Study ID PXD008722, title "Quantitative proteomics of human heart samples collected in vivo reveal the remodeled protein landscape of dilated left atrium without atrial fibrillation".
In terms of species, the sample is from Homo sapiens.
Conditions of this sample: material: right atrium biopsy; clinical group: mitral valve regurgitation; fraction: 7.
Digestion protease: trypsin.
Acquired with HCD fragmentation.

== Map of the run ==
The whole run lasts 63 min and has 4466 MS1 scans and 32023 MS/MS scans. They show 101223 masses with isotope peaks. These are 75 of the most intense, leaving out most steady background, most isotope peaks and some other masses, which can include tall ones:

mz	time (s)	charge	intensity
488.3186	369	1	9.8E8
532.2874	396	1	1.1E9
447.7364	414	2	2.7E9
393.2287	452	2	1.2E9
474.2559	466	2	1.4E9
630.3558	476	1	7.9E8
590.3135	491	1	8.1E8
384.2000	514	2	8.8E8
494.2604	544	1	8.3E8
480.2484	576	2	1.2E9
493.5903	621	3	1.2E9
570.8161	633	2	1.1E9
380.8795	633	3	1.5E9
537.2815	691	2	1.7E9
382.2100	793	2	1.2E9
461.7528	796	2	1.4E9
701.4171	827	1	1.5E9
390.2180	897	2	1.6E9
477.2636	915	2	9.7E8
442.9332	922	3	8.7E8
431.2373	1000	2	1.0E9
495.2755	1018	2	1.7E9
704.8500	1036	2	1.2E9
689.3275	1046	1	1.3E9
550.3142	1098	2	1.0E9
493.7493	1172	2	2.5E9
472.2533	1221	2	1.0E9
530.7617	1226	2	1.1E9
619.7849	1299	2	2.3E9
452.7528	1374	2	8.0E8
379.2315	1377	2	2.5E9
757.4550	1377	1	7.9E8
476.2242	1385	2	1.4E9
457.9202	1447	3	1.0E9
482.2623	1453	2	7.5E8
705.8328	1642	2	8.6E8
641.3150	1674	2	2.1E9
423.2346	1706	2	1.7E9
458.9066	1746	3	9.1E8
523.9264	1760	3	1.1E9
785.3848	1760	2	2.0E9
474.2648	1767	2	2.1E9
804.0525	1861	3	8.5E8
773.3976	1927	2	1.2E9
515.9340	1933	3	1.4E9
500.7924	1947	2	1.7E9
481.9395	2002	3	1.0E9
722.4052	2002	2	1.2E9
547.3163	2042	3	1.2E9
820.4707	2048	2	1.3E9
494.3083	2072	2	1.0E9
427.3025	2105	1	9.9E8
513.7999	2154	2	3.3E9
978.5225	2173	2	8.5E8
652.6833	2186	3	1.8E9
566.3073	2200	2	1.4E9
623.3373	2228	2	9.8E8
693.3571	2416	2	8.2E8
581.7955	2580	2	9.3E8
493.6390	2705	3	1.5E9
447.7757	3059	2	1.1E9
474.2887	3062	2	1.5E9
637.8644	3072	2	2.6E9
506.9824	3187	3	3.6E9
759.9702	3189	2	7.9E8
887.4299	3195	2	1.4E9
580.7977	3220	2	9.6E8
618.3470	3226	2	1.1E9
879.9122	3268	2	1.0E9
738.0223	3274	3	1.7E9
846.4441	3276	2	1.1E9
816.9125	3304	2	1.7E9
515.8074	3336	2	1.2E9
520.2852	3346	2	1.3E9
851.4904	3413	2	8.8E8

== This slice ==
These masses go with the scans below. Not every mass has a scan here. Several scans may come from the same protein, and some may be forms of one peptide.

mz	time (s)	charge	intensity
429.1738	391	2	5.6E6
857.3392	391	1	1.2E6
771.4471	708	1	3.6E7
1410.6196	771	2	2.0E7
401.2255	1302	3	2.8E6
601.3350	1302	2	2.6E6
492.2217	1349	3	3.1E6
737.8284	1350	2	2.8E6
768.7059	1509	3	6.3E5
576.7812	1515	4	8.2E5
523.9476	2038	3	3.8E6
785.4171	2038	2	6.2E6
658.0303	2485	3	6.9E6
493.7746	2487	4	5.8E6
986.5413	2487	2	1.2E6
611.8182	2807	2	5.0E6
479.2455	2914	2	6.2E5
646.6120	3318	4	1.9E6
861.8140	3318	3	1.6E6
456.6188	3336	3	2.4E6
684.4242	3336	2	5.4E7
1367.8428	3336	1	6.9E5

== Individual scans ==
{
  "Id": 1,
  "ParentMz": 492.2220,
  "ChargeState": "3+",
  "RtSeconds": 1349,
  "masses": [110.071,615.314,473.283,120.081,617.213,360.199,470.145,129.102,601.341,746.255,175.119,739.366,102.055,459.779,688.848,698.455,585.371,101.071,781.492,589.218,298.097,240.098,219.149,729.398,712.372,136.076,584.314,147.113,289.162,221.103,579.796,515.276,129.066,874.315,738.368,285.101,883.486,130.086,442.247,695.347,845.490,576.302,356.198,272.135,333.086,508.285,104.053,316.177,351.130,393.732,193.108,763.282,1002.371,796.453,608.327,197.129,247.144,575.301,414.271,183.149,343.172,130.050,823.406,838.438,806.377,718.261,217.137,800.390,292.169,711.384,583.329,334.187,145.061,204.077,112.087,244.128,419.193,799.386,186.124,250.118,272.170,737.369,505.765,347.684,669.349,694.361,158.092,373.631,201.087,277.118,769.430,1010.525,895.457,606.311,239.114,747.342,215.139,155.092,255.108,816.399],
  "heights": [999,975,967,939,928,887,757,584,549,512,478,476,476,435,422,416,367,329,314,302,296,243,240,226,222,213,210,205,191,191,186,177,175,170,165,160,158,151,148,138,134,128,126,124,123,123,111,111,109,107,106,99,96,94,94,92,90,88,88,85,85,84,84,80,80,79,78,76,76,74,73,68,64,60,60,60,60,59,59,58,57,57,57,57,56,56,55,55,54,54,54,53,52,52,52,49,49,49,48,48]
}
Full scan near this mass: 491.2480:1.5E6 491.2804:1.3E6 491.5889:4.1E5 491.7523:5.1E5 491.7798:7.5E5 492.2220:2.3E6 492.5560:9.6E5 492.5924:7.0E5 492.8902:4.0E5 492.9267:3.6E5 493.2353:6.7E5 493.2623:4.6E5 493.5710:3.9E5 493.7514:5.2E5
Possible sequences: {"HC[Carbamidomethyl]GDFEQQLANR": "99%"}
Source protein: Conserved oligomeric Golgi complex subunit 7 (COG7, P83436)
Assigned peaks: [(101.071, "imm Q"), (102.055, "imm E"), (110.071, "imm H"), (112.087, "imm R-NH3"), (120.081, "imm F"), (158.092, "y1-NH3"), (175.119, "y1"), (272.135, "y2-NH3"), (277.118, "int(FE)"), (289.162, "y2"), (298.097, "b2"), (333.086, "int(C[Carbamidomethyl]GD)"), (343.172, "y3-NH3"), (360.199, "y3"), (373.631, "b6^2"), (470.145, "b4"), (473.283, "y4"), (584.314, "y5-NH3"), (589.218, "a5"), (601.341, "y5"), (617.213, "b5"), (712.372, "y6-NH3"), (718.261, "a6"), (729.398, "y6"), (746.255, "b6"), (874.315, "b7"), (1002.371, "b8")]

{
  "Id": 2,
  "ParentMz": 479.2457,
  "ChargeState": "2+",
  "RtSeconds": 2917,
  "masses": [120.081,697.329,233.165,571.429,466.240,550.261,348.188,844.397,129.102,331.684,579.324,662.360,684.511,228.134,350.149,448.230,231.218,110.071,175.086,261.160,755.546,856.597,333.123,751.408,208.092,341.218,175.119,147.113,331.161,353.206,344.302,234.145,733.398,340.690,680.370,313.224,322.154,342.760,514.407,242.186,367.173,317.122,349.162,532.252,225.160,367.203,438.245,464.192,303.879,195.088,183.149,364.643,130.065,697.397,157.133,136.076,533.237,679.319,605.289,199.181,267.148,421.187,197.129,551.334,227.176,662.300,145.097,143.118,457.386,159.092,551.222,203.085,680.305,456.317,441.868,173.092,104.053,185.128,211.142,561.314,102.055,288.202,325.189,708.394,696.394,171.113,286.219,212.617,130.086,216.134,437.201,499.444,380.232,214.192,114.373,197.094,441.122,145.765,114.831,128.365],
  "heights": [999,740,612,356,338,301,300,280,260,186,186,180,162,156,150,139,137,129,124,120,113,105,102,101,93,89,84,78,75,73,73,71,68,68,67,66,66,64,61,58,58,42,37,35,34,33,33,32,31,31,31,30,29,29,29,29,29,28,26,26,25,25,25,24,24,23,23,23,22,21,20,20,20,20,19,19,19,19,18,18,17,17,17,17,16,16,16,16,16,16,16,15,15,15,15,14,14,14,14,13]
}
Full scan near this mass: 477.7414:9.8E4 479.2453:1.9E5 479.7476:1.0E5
Possible sequences: {"LFFW[Oxidation]NSK": "90%"}
Source protein: Cytoplasmic aconitate hydratase (ACO1, P21399)
Assigned peaks: [(120.081, "imm F"), (129.102, "y1-H2O"), (130.086, "y1-NH3"), (147.113, "y1"), (159.092, "imm W"), (216.134, "y2-H2O"), (233.165, "a2"), (234.145, "y2"), (261.160, "b2"), (317.122, "int(W[Oxidation]N)"), (322.154, "int(FW[Oxidation]-CO)"), (331.161, "y3-NH3"), (348.188, "y3"), (350.149, "int(FW[Oxidation])"), (380.232, "a3"), (464.192, "int(FW[Oxidation]N)"), (532.252, "y4-H2O"), (533.237, "y4-NH3"), (550.261, "y4"), (551.222, "int(FW[Oxidation]NS)"), (679.319, "y5-H2O"), (680.305, "y5-NH3"), (697.329, "y5"), (844.397, "y6")]

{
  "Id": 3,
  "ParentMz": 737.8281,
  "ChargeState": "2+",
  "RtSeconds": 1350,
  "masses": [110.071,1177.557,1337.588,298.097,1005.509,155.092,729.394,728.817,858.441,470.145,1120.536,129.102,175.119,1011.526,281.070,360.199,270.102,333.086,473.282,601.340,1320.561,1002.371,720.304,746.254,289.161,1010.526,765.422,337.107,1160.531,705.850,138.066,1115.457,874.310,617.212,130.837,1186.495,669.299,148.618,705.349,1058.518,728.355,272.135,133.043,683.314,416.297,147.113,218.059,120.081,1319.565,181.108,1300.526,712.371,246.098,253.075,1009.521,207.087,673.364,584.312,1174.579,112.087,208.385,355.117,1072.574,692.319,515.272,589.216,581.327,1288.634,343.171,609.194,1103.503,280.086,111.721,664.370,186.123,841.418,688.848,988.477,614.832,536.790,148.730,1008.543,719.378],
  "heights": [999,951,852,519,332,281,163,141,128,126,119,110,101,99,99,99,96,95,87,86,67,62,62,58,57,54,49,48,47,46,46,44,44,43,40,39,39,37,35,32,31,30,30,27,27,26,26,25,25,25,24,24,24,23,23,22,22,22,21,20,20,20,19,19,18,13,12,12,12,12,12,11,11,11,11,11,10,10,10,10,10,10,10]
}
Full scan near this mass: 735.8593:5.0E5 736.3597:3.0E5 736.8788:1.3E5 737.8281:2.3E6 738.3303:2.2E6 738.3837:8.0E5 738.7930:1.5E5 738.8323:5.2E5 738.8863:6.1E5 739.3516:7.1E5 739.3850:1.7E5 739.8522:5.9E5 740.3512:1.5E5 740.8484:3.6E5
The same neutral mass as scan 1, at another charge and at about the same time. Shared peaks include scan 1's b7, b8, y1, y2, y3, y4, y5 and y6.
Possible sequences: {"HC[Carbamidomethyl]GDFEQQLANR": "99%"}
Source protein: Conserved oligomeric Golgi complex subunit 7 (COG7, P83436)
Assigned peaks: [(110.071, "imm H"), (112.087, "imm R-NH3"), (120.081, "imm F"), (133.043, "imm C(cam)"), (175.119, "y1"), (218.059, "int(C[Carbamidomethyl]G)"), (270.102, "a2"), (272.135, "y2-NH3"), (280.086, "b2-H2O"), (289.161, "y2"), (298.097, "b2"), (333.086, "int(C[Carbamidomethyl]GD)"), (337.107, "b3-H2O"), (343.171, "y3-NH3"), (355.117, "b3"), (360.199, "y3"), (470.145, "b4"), (473.282, "y4"), (584.312, "y5-NH3"), (589.216, "a5"), (601.340, "y5"), (617.212, "b5"), (669.299, "y11^2"), (712.371, "y6-NH3"), (728.817, "precursor-H2O^2"), (729.394, "y6"), (746.254, "b6"), (841.418, "y7-NH3"), (858.441, "y7"), (874.310, "b7"), (988.477, "y8-NH3"), (1002.371, "b8"), (1005.509, "y8"), (1103.503, "y9-NH3"), (1115.457, "b9"), (1120.536, "y9"), (1160.531, "y10-NH3"), (1177.557, "y10"), (1186.495, "b10"), (1300.526, "b11"), (1319.565, "y11-H2O"), (1320.561, "y11-NH3"), (1337.588, "y11")]

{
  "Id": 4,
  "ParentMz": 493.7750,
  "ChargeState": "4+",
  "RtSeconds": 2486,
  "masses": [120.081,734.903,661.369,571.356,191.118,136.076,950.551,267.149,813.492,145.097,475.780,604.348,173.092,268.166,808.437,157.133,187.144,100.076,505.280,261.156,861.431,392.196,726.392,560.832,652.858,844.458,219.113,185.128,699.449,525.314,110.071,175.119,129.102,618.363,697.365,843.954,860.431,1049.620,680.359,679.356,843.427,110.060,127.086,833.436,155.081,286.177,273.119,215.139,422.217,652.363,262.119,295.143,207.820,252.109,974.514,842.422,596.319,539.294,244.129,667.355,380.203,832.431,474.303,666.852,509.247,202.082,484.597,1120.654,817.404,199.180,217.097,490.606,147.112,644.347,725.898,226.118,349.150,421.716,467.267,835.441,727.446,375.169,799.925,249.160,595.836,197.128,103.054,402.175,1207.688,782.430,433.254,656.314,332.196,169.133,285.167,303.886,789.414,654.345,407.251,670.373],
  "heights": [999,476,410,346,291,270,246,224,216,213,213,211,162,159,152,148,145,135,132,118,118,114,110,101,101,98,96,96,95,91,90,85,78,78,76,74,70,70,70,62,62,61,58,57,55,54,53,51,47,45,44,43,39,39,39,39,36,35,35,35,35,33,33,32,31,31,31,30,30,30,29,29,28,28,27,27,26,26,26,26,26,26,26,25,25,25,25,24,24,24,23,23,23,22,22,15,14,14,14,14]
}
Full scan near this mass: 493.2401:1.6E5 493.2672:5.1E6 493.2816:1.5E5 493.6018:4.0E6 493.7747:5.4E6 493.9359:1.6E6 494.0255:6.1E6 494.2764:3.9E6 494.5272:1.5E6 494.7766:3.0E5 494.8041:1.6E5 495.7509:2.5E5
Possible sequences: {"ATLAFFNSAVHNKPSLVR": "99%"}
Source protein: Cullin-associated NEDD8-dissociated protein 2 (CAND2, O75155)
Assigned peaks: [(110.071, "imm H"), (120.081, "imm F"), (145.097, "a2"), (155.081, "b2-H2O"), (157.133, "int(LA-CO)"), (173.092, "b2"), (175.119, "y1"), (185.128, "int(LA)"), (187.144, "int(TL-CO)"), (191.118, "int(AF-CO)"), (197.128, "int(TL-H2O)"), (202.082, "int(NS)"), (215.139, "int(TL)"), (219.113, "int(AF)"), (252.109, "int(HN)"), (262.119, "int(FN)"), (267.149, "int(FF-CO)"), (268.166, "b3-H2O"), (273.119, "int(NSA)"), (286.177, "b3"), (295.143, "int(FF)"), (332.196, "int(LAF)"), (349.150, "int(FNS)"), (380.203, "int(HNK)"), (407.251, "y7^2"), (422.217, "int(AVHN)"), (467.267, "y8-NH3^2"), (474.303, "y4"), (475.780, "y8^2"), (525.314, "y9^2"), (539.294, "y14^3"), (560.832, "y10^2"), (571.356, "y5"), (595.836, "y11-NH3^2"), (604.348, "y11^2"), (652.363, "y12-H2O^2"), (652.858, "y12-NH3^2"), (661.369, "y12^2"), (699.449, "y6"), (725.898, "y13-H2O^2"), (726.392, "y13-NH3^2"), (734.903, "y13^2"), (799.925, "y14-NH3^2"), (808.437, "y14^2"), (813.492, "y7"), (835.441, "y15-NH3^2"), (843.954, "y15^2"), (844.458, "y15^2 iso1"), (950.551, "y8"), (1049.620, "y9"), (1120.654, "y10"), (1207.688, "y11")]
Probably co-isolated: IRYYTYLIMNK (3+), giving y1 147.112, y2 261.156, y3 392.196, b3 433.254, y4 505.280, b4 596.319, y5 618.363, b5 697.365, b6 860.431

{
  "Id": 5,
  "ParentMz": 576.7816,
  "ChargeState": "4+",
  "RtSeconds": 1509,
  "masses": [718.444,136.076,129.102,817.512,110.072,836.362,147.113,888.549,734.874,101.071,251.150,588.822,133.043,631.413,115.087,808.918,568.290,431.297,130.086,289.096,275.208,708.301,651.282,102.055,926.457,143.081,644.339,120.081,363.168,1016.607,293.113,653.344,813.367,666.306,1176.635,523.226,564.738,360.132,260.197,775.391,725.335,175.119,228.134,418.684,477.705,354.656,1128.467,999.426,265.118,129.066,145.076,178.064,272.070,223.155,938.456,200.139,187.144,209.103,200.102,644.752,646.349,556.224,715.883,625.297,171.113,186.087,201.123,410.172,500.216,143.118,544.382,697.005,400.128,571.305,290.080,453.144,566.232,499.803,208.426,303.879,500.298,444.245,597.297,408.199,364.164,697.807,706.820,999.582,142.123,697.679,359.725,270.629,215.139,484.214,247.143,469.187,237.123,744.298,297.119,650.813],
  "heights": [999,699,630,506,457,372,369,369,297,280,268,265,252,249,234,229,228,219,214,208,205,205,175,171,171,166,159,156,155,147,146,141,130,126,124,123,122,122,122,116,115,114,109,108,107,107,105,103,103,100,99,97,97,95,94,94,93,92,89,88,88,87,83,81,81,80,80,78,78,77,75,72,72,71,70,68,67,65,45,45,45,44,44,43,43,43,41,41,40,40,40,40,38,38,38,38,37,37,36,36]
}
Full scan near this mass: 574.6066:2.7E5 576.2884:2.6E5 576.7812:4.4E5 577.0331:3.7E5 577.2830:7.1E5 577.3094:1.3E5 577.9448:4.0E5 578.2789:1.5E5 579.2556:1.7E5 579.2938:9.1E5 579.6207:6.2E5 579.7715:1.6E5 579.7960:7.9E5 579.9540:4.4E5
Possible sequences: {"AAQHDQGQYEC[Carbamidomethyl]QAVSSLGVKK": "99%"}
Source protein: Probable oxidoreductase PXDNL (PXDNL, A1KZ92)
Assigned peaks: [(101.071, "imm Q"), (102.055, "imm E"), (110.072, "imm H"), (115.087, "a2"), (129.102, "y1-H2O"), (130.086, "y1-NH3"), (133.043, "imm C(cam)"), (136.076, "imm Y"), (143.081, "b2"), (143.118, "int(AV-CO)"), (147.113, "y1"), (171.113, "int(AV)"), (186.087, "int(QG)"), (200.102, "int(AQ)"), (201.123, "int(SL)"), (265.118, "int(YE-CO)"), (272.070, "int(EC[Carbamidomethyl]-H2O)"), (275.208, "y2"), (289.096, "int(C[Carbamidomethyl]Q)"), (290.080, "int(EC[Carbamidomethyl])"), (293.113, "int(YE)"), (354.656, "b7^2"), (359.725, "y7^2"), (360.132, "int(C[Carbamidomethyl]QA)"), (408.199, "b4"), (410.172, "b8-NH3^2"), (418.684, "b8^2"), (431.297, "y4"), (453.144, "int(YEC[Carbamidomethyl])"), (499.803, "y10-H2O^2"), (500.216, "b9^2"), (500.298, "y10-NH3^2"), (523.226, "b5"), (544.382, "y5"), (556.224, "b10-NH3^2"), (564.738, "b10^2"), (588.822, "y11^2"), (631.413, "y6"), (644.339, "y12-H2O^2"), (644.752, "b11^2"), (651.282, "b6"), (653.344, "y12^2"), (708.301, "b7"), (718.444, "y7"), (734.874, "y13^2"), (744.298, "b13^2"), (817.512, "y8"), (836.362, "b8"), (888.549, "y9"), (999.426, "b9"), (999.582, "y10-NH3"), (1016.607, "y10"), (1128.467, "b10"), (1176.635, "y11")]

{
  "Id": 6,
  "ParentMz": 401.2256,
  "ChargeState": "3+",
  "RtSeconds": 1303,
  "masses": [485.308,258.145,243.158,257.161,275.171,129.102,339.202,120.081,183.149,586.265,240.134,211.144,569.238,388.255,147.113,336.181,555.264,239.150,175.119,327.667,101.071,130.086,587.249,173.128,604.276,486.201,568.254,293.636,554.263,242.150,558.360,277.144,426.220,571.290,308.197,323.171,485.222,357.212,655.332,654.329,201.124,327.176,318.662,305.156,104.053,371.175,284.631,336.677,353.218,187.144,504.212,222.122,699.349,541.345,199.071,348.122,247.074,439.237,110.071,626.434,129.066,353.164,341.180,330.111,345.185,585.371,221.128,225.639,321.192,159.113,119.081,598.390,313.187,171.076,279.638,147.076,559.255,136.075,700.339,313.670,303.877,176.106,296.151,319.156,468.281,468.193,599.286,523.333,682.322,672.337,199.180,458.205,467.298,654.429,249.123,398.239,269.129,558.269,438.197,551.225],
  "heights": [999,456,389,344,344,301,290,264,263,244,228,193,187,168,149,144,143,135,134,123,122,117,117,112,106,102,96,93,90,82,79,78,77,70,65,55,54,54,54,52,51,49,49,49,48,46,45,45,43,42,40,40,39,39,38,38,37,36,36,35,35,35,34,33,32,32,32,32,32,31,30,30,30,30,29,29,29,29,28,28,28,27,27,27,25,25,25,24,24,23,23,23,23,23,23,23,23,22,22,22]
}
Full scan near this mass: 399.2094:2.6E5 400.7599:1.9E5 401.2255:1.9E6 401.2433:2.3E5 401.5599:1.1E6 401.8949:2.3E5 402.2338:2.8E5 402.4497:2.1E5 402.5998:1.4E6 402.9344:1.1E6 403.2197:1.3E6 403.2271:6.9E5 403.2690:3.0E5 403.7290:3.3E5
Possible sequences: {"QKMDTLPIQK": "99%"}
Source protein: Metalloendopeptidase OMA1, mitochondrial (OMA1, Q96E52)
Assigned peaks: [(101.071, "a1"), (104.053, "imm M"), (120.081, "b2-H2O^2"), (129.102, "y1-H2O"), (130.086, "y1-NH3"), (147.113, "y1"), (183.149, "int(LP-CO)"), (211.144, "int(LP)"), (239.150, "b2-H2O"), (240.134, "b2-NH3"), (242.150, "int(IQ)"), (243.158, "y4^2"), (247.074, "int(MD)"), (257.161, "b2"), (258.145, "y2-NH3"), (275.171, "y2"), (293.636, "b5-H2O^2"), (330.111, "int(MDT-H2O)"), (339.202, "int(PIQ)"), (348.122, "int(MDT)"), (371.175, "b3-NH3"), (388.255, "y3"), (467.298, "y4-H2O"), (468.281, "y4-NH3"), (485.222, "b4-H2O"), (485.308, "y4"), (486.201, "b4-NH3"), (586.265, "b5-H2O"), (587.249, "b5-NH3"), (598.390, "y5"), (604.276, "b5"), (699.349, "b6-H2O"), (700.339, "b6-NH3")]

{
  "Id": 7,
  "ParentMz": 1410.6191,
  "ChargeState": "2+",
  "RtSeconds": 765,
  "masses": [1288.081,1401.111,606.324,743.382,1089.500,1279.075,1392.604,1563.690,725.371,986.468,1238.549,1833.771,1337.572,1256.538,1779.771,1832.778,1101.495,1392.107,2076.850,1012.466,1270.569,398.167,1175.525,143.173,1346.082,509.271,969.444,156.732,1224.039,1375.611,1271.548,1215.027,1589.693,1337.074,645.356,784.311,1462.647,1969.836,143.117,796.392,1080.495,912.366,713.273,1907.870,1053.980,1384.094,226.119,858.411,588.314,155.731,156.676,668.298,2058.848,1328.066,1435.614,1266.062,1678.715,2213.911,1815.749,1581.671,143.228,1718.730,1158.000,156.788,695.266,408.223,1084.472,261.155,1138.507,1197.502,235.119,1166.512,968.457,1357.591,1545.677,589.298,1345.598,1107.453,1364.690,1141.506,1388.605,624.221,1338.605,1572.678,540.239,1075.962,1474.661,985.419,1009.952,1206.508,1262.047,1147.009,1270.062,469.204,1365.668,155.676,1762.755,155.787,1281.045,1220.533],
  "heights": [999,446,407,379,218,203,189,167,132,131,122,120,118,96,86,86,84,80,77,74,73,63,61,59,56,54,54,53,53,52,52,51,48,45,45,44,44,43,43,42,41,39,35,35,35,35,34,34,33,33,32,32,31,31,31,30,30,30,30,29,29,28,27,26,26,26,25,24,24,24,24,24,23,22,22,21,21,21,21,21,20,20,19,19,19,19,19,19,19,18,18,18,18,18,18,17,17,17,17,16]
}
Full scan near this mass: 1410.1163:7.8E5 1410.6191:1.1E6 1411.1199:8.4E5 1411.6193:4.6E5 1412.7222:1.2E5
Possible sequences: unidentified

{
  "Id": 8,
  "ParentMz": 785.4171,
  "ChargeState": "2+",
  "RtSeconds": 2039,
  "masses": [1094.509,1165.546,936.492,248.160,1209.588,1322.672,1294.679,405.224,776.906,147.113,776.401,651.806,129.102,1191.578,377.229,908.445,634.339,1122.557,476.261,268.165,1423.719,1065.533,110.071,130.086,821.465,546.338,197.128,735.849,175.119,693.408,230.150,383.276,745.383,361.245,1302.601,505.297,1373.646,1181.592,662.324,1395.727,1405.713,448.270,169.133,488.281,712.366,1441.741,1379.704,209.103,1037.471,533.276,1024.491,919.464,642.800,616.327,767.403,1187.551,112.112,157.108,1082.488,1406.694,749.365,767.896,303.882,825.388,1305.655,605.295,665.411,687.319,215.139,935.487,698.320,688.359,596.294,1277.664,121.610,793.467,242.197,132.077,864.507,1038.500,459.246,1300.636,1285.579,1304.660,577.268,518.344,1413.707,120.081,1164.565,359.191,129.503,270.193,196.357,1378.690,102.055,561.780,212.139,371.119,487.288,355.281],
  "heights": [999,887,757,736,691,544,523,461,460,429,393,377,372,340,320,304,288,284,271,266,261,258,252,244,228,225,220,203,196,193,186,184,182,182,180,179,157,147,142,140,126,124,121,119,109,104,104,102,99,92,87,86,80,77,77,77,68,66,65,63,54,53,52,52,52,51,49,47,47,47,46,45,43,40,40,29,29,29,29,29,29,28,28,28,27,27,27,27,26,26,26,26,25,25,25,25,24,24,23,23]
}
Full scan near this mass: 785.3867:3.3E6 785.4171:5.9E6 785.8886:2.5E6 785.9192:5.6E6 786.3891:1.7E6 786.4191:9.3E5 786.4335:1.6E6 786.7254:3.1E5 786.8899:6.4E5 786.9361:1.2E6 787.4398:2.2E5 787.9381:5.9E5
Possible sequences: {"RIIYFQDEGSLTK": "99%"}
Source protein: Spondin-1 (SPON1, Q9HCB6)
Assigned peaks: [(102.055, "imm E"), (120.081, "imm F"), (129.102, "y1-H2O"), (130.086, "y1-NH3"), (147.113, "y1"), (197.128, "int(LT-H2O)"), (215.139, "int(LT)"), (230.150, "y2-H2O"), (242.197, "a2"), (248.160, "y2"), (270.193, "b2"), (355.281, "a3"), (359.191, "int(GSLT)"), (361.245, "y3"), (383.276, "b3"), (487.288, "y5-H2O"), (505.297, "y5"), (518.344, "a4"), (533.276, "b8^2"), (546.338, "b4"), (561.780, "b9^2"), (596.294, "b10-H2O^2"), (605.295, "b10^2"), (616.327, "y6-H2O"), (634.339, "y6"), (665.411, "a5"), (693.408, "b5"), (712.366, "b12^2"), (749.365, "y7"), (776.906, "precursor-NH3^2"), (793.467, "a6"), (821.465, "b6"), (919.464, "b7-NH3"), (936.492, "b7"), (1024.491, "y9"), (1065.533, "b8"), (1122.557, "b9"), (1181.592, "a10"), (1187.551, "y10"), (1191.578, "b10-H2O"), (1209.588, "b10"), (1294.679, "a11"), (1300.636, "y11"), (1304.660, "b11-H2O"), (1305.655, "b11-NH3"), (1322.672, "b11"), (1395.727, "a12"), (1405.713, "b12-H2O"), (1406.694, "b12-NH3"), (1423.719, "b12")]

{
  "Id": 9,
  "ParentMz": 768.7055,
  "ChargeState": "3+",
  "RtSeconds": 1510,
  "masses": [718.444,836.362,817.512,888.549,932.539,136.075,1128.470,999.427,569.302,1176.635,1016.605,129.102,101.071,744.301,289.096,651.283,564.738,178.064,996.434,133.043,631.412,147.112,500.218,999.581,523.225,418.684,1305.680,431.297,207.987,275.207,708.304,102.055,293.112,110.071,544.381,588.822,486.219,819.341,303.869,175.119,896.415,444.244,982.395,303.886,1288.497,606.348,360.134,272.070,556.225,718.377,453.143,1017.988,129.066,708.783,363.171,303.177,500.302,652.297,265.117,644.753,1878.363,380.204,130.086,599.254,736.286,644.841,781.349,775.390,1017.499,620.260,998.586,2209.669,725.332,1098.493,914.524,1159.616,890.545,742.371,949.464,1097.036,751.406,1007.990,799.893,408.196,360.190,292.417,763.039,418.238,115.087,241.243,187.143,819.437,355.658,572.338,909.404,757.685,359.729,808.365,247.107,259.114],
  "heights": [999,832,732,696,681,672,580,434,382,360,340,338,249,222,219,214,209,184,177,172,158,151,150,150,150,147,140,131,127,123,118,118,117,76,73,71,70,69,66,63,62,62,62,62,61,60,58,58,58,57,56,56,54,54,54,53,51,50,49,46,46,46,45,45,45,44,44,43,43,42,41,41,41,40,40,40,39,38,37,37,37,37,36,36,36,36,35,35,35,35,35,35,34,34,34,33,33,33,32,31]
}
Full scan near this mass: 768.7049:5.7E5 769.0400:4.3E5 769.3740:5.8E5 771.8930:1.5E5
Same neutral mass as scan 5, in a different charge state and at about the same time. The peaks in common include that scan's y6, y7, y7^2, y8, y9, y10, y11 and y11^2.
Possible sequences: {"AAQHDQGQYEC[Carbamidomethyl]QAVSSLGVKK": "99%"}
Source protein: Probable oxidoreductase PXDNL (PXDNL, A1KZ92)
Assigned peaks: [(101.071, "imm Q"), (102.055, "imm E"), (110.071, "imm H"), (115.087, "a2"), (129.102, "y1-H2O"), (130.086, "y1-NH3"), (133.043, "imm C(cam)"), (136.075, "imm Y"), (147.112, "y1"), (265.117, "int(YE-CO)"), (275.207, "y2"), (289.096, "int(C[Carbamidomethyl]Q)"), (293.112, "int(YE)"), (359.729, "y7^2"), (360.134, "int(C[Carbamidomethyl]QA)"), (380.204, "a4"), (408.196, "b4"), (418.684, "b8^2"), (431.297, "y4"), (453.143, "int(YEC[Carbamidomethyl])"), (500.218, "b9^2"), (523.225, "b5"), (544.381, "y5"), (556.225, "b10-NH3^2"), (564.738, "b10^2"), (588.822, "y11^2"), (631.412, "y6"), (644.753, "b11^2"), (651.283, "b6"), (708.304, "b7"), (708.783, "b12^2"), (718.444, "y7"), (744.301, "b13^2"), (808.365, "a8"), (817.512, "y8"), (819.341, "b8-NH3"), (836.362, "b8"), (888.549, "y9"), (982.395, "b9-NH3"), (999.427, "b9"), (999.581, "y10-NH3"), (1016.605, "y10"), (1128.470, "b10"), (1159.616, "y11-NH3"), (1176.635, "y11"), (1288.497, "b11"), (1305.680, "y12")]

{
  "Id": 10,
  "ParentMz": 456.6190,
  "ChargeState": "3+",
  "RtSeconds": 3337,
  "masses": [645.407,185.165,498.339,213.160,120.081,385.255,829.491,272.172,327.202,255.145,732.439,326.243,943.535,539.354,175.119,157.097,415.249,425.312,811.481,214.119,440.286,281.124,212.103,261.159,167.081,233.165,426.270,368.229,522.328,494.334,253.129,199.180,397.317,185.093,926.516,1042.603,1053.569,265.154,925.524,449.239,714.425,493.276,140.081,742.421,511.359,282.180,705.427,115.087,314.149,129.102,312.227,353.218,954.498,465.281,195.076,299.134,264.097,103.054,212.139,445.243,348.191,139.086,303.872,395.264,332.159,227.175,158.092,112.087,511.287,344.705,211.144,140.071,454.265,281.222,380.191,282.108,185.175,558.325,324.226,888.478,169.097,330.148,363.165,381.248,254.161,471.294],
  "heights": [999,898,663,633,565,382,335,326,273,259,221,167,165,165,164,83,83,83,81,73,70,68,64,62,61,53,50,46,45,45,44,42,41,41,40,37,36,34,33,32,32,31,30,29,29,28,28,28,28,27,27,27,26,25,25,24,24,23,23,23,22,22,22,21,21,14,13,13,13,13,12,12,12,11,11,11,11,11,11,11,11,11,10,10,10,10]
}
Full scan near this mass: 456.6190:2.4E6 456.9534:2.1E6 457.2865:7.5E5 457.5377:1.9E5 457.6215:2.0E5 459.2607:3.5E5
Possible sequences: {"LVLVNPSFLLPR": "99%"}
Source protein: Cullin-associated NEDD8-dissociated protein 2 (CAND2, O75155)
Assigned peaks: [(112.087, "imm R-NH3"), (120.081, "imm F"), (157.097, "int(PS-CO)"), (158.092, "y1-NH3"), (167.081, "int(PS-H2O)"), (175.119, "y1"), (185.093, "int(PS)"), (185.165, "a2"), (199.180, "int(LL-CO)"), (211.144, "int(LP)"), (212.103, "int(NP)"), (213.160, "b2"), (214.119, "int(VN)"), (227.175, "int(LL)"), (233.165, "int(FL-CO)"), (254.161, "y2-H2O"), (255.145, "y2-NH3"), (261.159, "int(FL)"), (272.172, "y2"), (281.124, "int(NPS-H2O)"), (299.134, "int(NPS)"), (312.227, "int(VLV)"), (314.149, "int(PSF-H2O)"), (324.226, "int(LLP)"), (326.243, "b3"), (327.202, "int(LVN)"), (332.159, "int(PSF)"), (348.191, "int(SFL)"), (368.229, "y3-NH3"), (385.255, "y3"), (397.317, "a4"), (415.249, "y7^2"), (425.312, "b4"), (426.270, "int(VLVN)"), (445.243, "int(PSFL)"), (471.294, "int(FLLP)"), (498.339, "y4"), (511.359, "a5"), (522.328, "b5-NH3"), (539.354, "b5"), (558.325, "int(PSFLL)"), (645.407, "y5"), (705.427, "b7-H2O"), (714.425, "y6-H2O"), (732.439, "y6"), (811.481, "y7-H2O"), (829.491, "y7"), (925.524, "y8-H2O"), (926.516, "y8-NH3"), (943.535, "y8"), (1042.603, "y9")]

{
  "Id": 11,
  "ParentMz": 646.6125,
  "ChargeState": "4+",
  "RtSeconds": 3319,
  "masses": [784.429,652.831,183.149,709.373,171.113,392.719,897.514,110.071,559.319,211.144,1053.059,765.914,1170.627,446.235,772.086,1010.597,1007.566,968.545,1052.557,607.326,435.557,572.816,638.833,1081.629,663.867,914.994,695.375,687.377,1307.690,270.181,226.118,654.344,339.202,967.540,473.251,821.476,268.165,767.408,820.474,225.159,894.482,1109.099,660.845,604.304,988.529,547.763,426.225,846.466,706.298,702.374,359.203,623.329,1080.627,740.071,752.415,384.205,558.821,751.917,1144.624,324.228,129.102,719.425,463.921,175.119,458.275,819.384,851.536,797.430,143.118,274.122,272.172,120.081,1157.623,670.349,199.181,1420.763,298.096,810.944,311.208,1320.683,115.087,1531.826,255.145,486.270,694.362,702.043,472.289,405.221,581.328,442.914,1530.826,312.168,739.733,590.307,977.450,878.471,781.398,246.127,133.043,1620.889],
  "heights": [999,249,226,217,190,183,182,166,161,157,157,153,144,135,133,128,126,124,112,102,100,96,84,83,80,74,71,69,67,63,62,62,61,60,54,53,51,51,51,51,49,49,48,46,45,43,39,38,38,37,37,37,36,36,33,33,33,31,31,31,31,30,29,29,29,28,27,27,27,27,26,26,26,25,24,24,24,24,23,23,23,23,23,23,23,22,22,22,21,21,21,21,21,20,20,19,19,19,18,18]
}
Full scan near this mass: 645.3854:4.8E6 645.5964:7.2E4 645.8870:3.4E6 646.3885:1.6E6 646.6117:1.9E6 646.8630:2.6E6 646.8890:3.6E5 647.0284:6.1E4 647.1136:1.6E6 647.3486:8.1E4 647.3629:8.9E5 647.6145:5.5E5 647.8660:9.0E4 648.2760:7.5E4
Possible sequences: {"LGVPLGAFHASLLHC[Carbamidomethyl]LLPQLSSPR": "99%"}
Source protein: Cullin-associated NEDD8-dissociated protein 2 (CAND2, O75155)
Assigned peaks: [(110.071, "imm H"), (120.081, "imm F"), (133.043, "imm C(cam)"), (143.118, "a2"), (171.113, "b2"), (175.119, "y1"), (183.149, "int(PL-CO)"), (211.144, "int(PL)"), (226.118, "int(PQ)"), (246.127, "int(C[Carbamidomethyl]L-CO)"), (255.145, "y2-NH3"), (268.165, "int(PLG)"), (270.181, "b3"), (272.172, "y2"), (274.122, "int(C[Carbamidomethyl]L)"), (298.096, "int(HC[Carbamidomethyl])"), (324.228, "int(LLP)"), (339.202, "int(LPQ)"), (359.203, "y3"), (384.205, "y7-NH3^2"), (392.719, "y7^2"), (446.235, "y4"), (486.270, "int(PLGAF)"), (559.319, "y5"), (623.329, "int(PLGAFH)"), (654.344, "y11^2"), (670.349, "y6-NH3"), (687.377, "y6"), (702.043, "y19^3"), (702.374, "y12-NH3^2"), (739.733, "y20^3"), (740.071, "y20^3 iso1"), (767.408, "y7-NH3"), (772.086, "y21^3"), (784.429, "y7"), (810.944, "y14^2"), (846.466, "y15^2"), (897.514, "y8"), (914.994, "y16^2"), (988.529, "y17^2"), (1010.597, "y9"), (1052.557, "y19^2"), (1053.059, "y19^2 iso1"), (1109.099, "y20^2"), (1157.623, "y21^2"), (1170.627, "y10"), (1307.690, "y11"), (1420.763, "y12"), (1620.889, "y14")]

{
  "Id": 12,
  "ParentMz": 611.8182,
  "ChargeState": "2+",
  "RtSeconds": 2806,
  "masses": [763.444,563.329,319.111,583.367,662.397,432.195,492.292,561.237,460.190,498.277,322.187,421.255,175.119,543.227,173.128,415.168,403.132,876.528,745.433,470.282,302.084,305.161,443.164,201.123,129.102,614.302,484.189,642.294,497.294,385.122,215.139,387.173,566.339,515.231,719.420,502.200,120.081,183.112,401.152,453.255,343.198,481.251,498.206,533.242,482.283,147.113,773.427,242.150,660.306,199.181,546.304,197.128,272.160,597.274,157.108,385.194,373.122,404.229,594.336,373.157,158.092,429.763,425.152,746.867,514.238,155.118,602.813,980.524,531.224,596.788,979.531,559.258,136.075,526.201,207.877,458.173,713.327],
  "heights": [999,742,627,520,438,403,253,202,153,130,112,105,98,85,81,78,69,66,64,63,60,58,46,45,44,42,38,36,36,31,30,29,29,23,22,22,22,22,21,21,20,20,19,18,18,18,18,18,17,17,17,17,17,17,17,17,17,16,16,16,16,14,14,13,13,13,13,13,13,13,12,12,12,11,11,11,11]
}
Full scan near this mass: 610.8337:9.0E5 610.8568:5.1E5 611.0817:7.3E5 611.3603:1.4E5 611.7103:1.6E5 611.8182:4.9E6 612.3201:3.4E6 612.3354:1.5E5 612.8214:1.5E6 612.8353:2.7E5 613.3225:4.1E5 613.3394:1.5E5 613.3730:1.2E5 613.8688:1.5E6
Possible sequences: unidentified

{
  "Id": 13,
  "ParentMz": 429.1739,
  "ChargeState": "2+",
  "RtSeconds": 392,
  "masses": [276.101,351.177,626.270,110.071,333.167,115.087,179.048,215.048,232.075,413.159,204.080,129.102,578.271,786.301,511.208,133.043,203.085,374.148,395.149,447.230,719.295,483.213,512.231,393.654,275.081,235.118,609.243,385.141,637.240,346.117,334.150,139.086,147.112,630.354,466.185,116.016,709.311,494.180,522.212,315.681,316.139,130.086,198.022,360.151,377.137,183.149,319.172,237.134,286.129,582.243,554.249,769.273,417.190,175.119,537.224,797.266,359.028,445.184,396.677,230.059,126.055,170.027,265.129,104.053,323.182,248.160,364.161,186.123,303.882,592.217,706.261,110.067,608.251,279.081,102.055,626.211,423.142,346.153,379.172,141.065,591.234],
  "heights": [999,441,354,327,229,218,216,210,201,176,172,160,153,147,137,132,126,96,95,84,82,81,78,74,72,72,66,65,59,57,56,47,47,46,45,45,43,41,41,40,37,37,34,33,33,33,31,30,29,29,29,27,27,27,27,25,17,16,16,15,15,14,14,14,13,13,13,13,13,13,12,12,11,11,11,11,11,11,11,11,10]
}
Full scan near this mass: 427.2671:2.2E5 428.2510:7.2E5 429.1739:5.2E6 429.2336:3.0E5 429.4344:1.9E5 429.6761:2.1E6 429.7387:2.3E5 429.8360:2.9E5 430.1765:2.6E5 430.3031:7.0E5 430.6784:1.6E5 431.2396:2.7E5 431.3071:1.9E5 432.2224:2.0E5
Possible sequences: {"AC[Carbamidomethyl]NVHPC[Carbamidomethyl]": "99%"}
Source protein: Spondin-1 (SPON1, Q9HCB6)
Assigned peaks: [(110.071, "imm H"), (133.043, "imm C(cam)"), (179.048, "y1"), (204.080, "a2"), (232.075, "b2"), (235.118, "int(HP)"), (237.134, "int(VH)"), (275.081, "int(C[Carbamidomethyl]N)"), (276.101, "y2"), (346.117, "b3"), (351.177, "int(NVH)"), (374.148, "int(C[Carbamidomethyl]NV)"), (385.141, "y6-NH3^2"), (393.654, "y6^2"), (395.149, "y3-H2O"), (413.159, "y3"), (417.190, "a4"), (445.184, "b4"), (511.208, "int(C[Carbamidomethyl]NVH)"), (512.231, "y4"), (554.249, "a5"), (582.243, "b5"), (609.243, "y5-NH3"), (626.270, "y5"), (769.273, "y6-NH3"), (786.301, "y6")]

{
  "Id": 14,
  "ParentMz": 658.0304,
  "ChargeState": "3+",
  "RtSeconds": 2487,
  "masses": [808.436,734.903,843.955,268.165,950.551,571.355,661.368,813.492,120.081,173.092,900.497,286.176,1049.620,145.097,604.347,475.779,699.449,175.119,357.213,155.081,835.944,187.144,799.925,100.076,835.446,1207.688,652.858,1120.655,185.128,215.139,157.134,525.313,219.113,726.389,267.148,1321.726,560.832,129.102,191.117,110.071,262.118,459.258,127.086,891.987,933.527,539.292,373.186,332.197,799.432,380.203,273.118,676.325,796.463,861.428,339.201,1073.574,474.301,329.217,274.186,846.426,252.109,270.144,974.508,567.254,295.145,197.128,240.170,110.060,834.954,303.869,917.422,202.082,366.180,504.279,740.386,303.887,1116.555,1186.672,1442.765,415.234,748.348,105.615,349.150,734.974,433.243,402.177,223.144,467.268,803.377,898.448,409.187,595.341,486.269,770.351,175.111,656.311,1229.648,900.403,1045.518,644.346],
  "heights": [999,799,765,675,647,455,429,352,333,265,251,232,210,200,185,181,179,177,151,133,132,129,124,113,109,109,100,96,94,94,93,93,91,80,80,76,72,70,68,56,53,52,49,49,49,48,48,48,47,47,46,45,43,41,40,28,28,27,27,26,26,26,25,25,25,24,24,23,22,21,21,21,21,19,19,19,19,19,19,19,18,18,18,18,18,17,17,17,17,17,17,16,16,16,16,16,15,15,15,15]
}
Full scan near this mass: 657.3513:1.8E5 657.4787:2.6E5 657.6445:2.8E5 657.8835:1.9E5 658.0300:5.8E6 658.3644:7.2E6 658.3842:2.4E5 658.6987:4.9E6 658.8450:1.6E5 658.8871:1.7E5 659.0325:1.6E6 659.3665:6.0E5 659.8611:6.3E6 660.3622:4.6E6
Same neutral mass as scan 4, at another charge and at about the same time. Recurring here: scan 4's y10, y10^2, y11, y11^2, y12^2, y13^2, y14^2 and y15^2.
Possible sequences: {"ATLAFFNSAVHNKPSLVR": "99%"}
Source protein: Cullin-associated NEDD8-dissociated protein 2 (CAND2, O75155)
Assigned peaks: [(110.071, "imm H"), (120.081, "imm F"), (145.097, "a2"), (155.081, "b2-H2O"), (157.134, "int(LA-CO)"), (173.092, "b2"), (175.119, "y1"), (185.128, "int(LA)"), (187.144, "int(TL-CO)"), (191.117, "int(AF-CO)"), (197.128, "int(TL-H2O)"), (202.082, "int(NS)"), (215.139, "int(TL)"), (219.113, "int(AF)"), (252.109, "int(HN)"), (262.118, "int(FN)"), (267.148, "int(FF-CO)"), (268.165, "b3-H2O"), (273.118, "int(NSA)"), (274.186, "y2"), (286.176, "b3"), (295.145, "int(FF)"), (329.217, "a4"), (332.197, "int(LAF)"), (339.201, "b4-H2O"), (349.150, "int(FNS)"), (357.213, "b4"), (366.180, "int(AFF)"), (380.203, "int(HNK)"), (409.187, "int(FFN)"), (433.243, "int(TLAF)"), (467.268, "y8-NH3^2"), (474.301, "y4"), (475.779, "y8^2"), (486.269, "b5-H2O"), (504.279, "b5"), (525.313, "y9^2"), (560.832, "y10^2"), (571.355, "y5"), (595.341, "y11-H2O^2"), (604.347, "y11^2"), (652.858, "y12-NH3^2"), (661.368, "y12^2"), (699.449, "y6"), (726.389, "y13-NH3^2"), (734.903, "y13^2"), (796.463, "y7-NH3"), (799.432, "y14-H2O^2"), (799.925, "y14-NH3^2"), (808.436, "y14^2"), (813.492, "y7"), (834.954, "y15-H2O^2"), (835.446, "y15-NH3^2"), (835.944, "y15-NH3^2 iso1"), (843.955, "y15^2"), (891.987, "y16-NH3^2"), (900.497, "y16^2"), (933.527, "y8-NH3"), (950.551, "y8"), (1049.620, "y9"), (1120.655, "y10"), (1207.688, "y11"), (1321.726, "y12")]

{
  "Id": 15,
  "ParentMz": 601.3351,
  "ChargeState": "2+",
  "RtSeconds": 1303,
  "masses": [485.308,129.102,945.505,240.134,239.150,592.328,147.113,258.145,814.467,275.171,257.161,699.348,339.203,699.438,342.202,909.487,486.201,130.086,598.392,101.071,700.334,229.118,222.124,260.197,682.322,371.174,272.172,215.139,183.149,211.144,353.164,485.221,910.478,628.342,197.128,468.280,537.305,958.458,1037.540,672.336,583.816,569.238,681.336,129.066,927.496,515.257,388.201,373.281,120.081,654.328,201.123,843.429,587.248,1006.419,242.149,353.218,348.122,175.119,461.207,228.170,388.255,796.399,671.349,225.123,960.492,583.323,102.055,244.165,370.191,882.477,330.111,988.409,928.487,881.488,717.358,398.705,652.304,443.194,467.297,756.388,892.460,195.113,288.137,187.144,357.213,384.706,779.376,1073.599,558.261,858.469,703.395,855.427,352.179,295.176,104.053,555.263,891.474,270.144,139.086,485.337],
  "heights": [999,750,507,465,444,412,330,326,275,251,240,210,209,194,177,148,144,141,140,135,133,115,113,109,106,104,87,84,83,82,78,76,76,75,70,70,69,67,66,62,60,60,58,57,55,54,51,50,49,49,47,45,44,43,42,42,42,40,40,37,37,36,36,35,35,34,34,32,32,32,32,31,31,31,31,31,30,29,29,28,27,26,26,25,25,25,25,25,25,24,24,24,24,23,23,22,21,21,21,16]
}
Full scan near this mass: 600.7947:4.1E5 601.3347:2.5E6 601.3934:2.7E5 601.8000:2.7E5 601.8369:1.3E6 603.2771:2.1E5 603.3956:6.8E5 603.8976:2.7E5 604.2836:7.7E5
Same neutral mass as scan 6, at another charge and at about the same time. Recurring here: that scan's b2, y1, y2, y3, y4 and y5.
Possible sequences: {"QKMDTLPIQK": "99%"}
Source protein: Metalloendopeptidase OMA1, mitochondrial (OMA1, Q96E52)
Assigned peaks: [(101.071, "a1"), (104.053, "imm M"), (129.102, "y1-H2O"), (130.086, "y1-NH3"), (147.113, "y1"), (183.149, "int(LP-CO)"), (187.144, "int(TL-CO)"), (197.128, "int(TL-H2O)"), (211.144, "int(LP)"), (215.139, "int(TL)"), (239.150, "b2-H2O"), (240.134, "b2-NH3"), (242.149, "int(IQ)"), (257.161, "b2"), (258.145, "y2-NH3"), (275.171, "y2"), (330.111, "int(MDT-H2O)"), (339.203, "int(PIQ)"), (348.122, "int(MDT)"), (370.191, "b3-H2O"), (371.174, "b3-NH3"), (388.201, "b3"), (388.255, "y3"), (398.705, "b7-H2O^2"), (461.207, "int(MDTL)"), (467.297, "y4-H2O"), (468.280, "y4-NH3"), (485.221, "b4-H2O"), (485.308, "y4"), (486.201, "b4-NH3"), (537.305, "y9^2"), (587.248, "b5-NH3"), (592.328, "precursor-H2O^2"), (598.392, "y5"), (699.348, "b6-H2O"), (699.438, "y6"), (700.334, "b6-NH3"), (717.358, "b6"), (796.399, "b7-H2O"), (814.467, "y7"), (909.487, "b8-H2O"), (927.496, "b8"), (928.487, "y8-NH3"), (945.505, "y8"), (1037.540, "b9-H2O"), (1073.599, "y9")]

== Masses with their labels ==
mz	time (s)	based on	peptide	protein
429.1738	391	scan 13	AC[Carbamidomethyl]NVHPC[Carbamidomethyl]	SPON1
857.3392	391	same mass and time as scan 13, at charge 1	AC[Carbamidomethyl]NVHPC[Carbamidomethyl]	SPON1
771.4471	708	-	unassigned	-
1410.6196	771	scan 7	unassigned	-
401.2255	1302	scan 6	QKMDTLPIQK	OMA1
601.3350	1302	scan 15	QKMDTLPIQK	OMA1
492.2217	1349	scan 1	HC[Carbamidomethyl]GDFEQQLANR	COG7
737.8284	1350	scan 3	HC[Carbamidomethyl]GDFEQQLANR	COG7
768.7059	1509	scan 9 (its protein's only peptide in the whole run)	AAQHDQGQYEC[Carbamidomethyl]QAVSSLGVKK	PXDNL (rests on one peptide)
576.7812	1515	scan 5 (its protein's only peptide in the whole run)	AAQHDQGQYEC[Carbamidomethyl]QAVSSLGVKK	PXDNL (rests on one peptide)
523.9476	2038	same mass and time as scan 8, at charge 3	RIIYFQDEGSLTK	SPON1
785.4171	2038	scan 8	RIIYFQDEGSLTK	SPON1
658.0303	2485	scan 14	ATLAFFNSAVHNKPSLVR	CAND2
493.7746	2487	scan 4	ATLAFFNSAVHNKPSLVR	CAND2
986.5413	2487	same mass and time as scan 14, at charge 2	ATLAFFNSAVHNKPSLVR	CAND2
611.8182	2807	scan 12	unassigned	-
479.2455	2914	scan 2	LFFW[Oxidation]NSK	ACO1
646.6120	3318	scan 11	LGVPLGAFHASLLHC[Carbamidomethyl]LLPQLSSPR	CAND2
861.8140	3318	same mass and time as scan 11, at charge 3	LGVPLGAFHASLLHC[Carbamidomethyl]LLPQLSSPR	CAND2
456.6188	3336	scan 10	LVLVNPSFLLPR	CAND2
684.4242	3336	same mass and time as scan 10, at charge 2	LVLVNPSFLLPR	CAND2
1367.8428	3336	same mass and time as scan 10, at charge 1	LVLVNPSFLLPR	CAND2

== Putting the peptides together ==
- Scans 4, 10, 11 and 14: 3 peptides of Cullin-associated NEDD8-dissociated protein 2 (CAND2, O75155). These scans cover residues 165-188, 963-974 and 1030-1047 of its 1236 residues.
- Scans 8 and 13: 2 peptides of Spondin-1 (SPON1, Q9HCB6). These scans cover residues 167-179 and 801-807 of its 807 residues.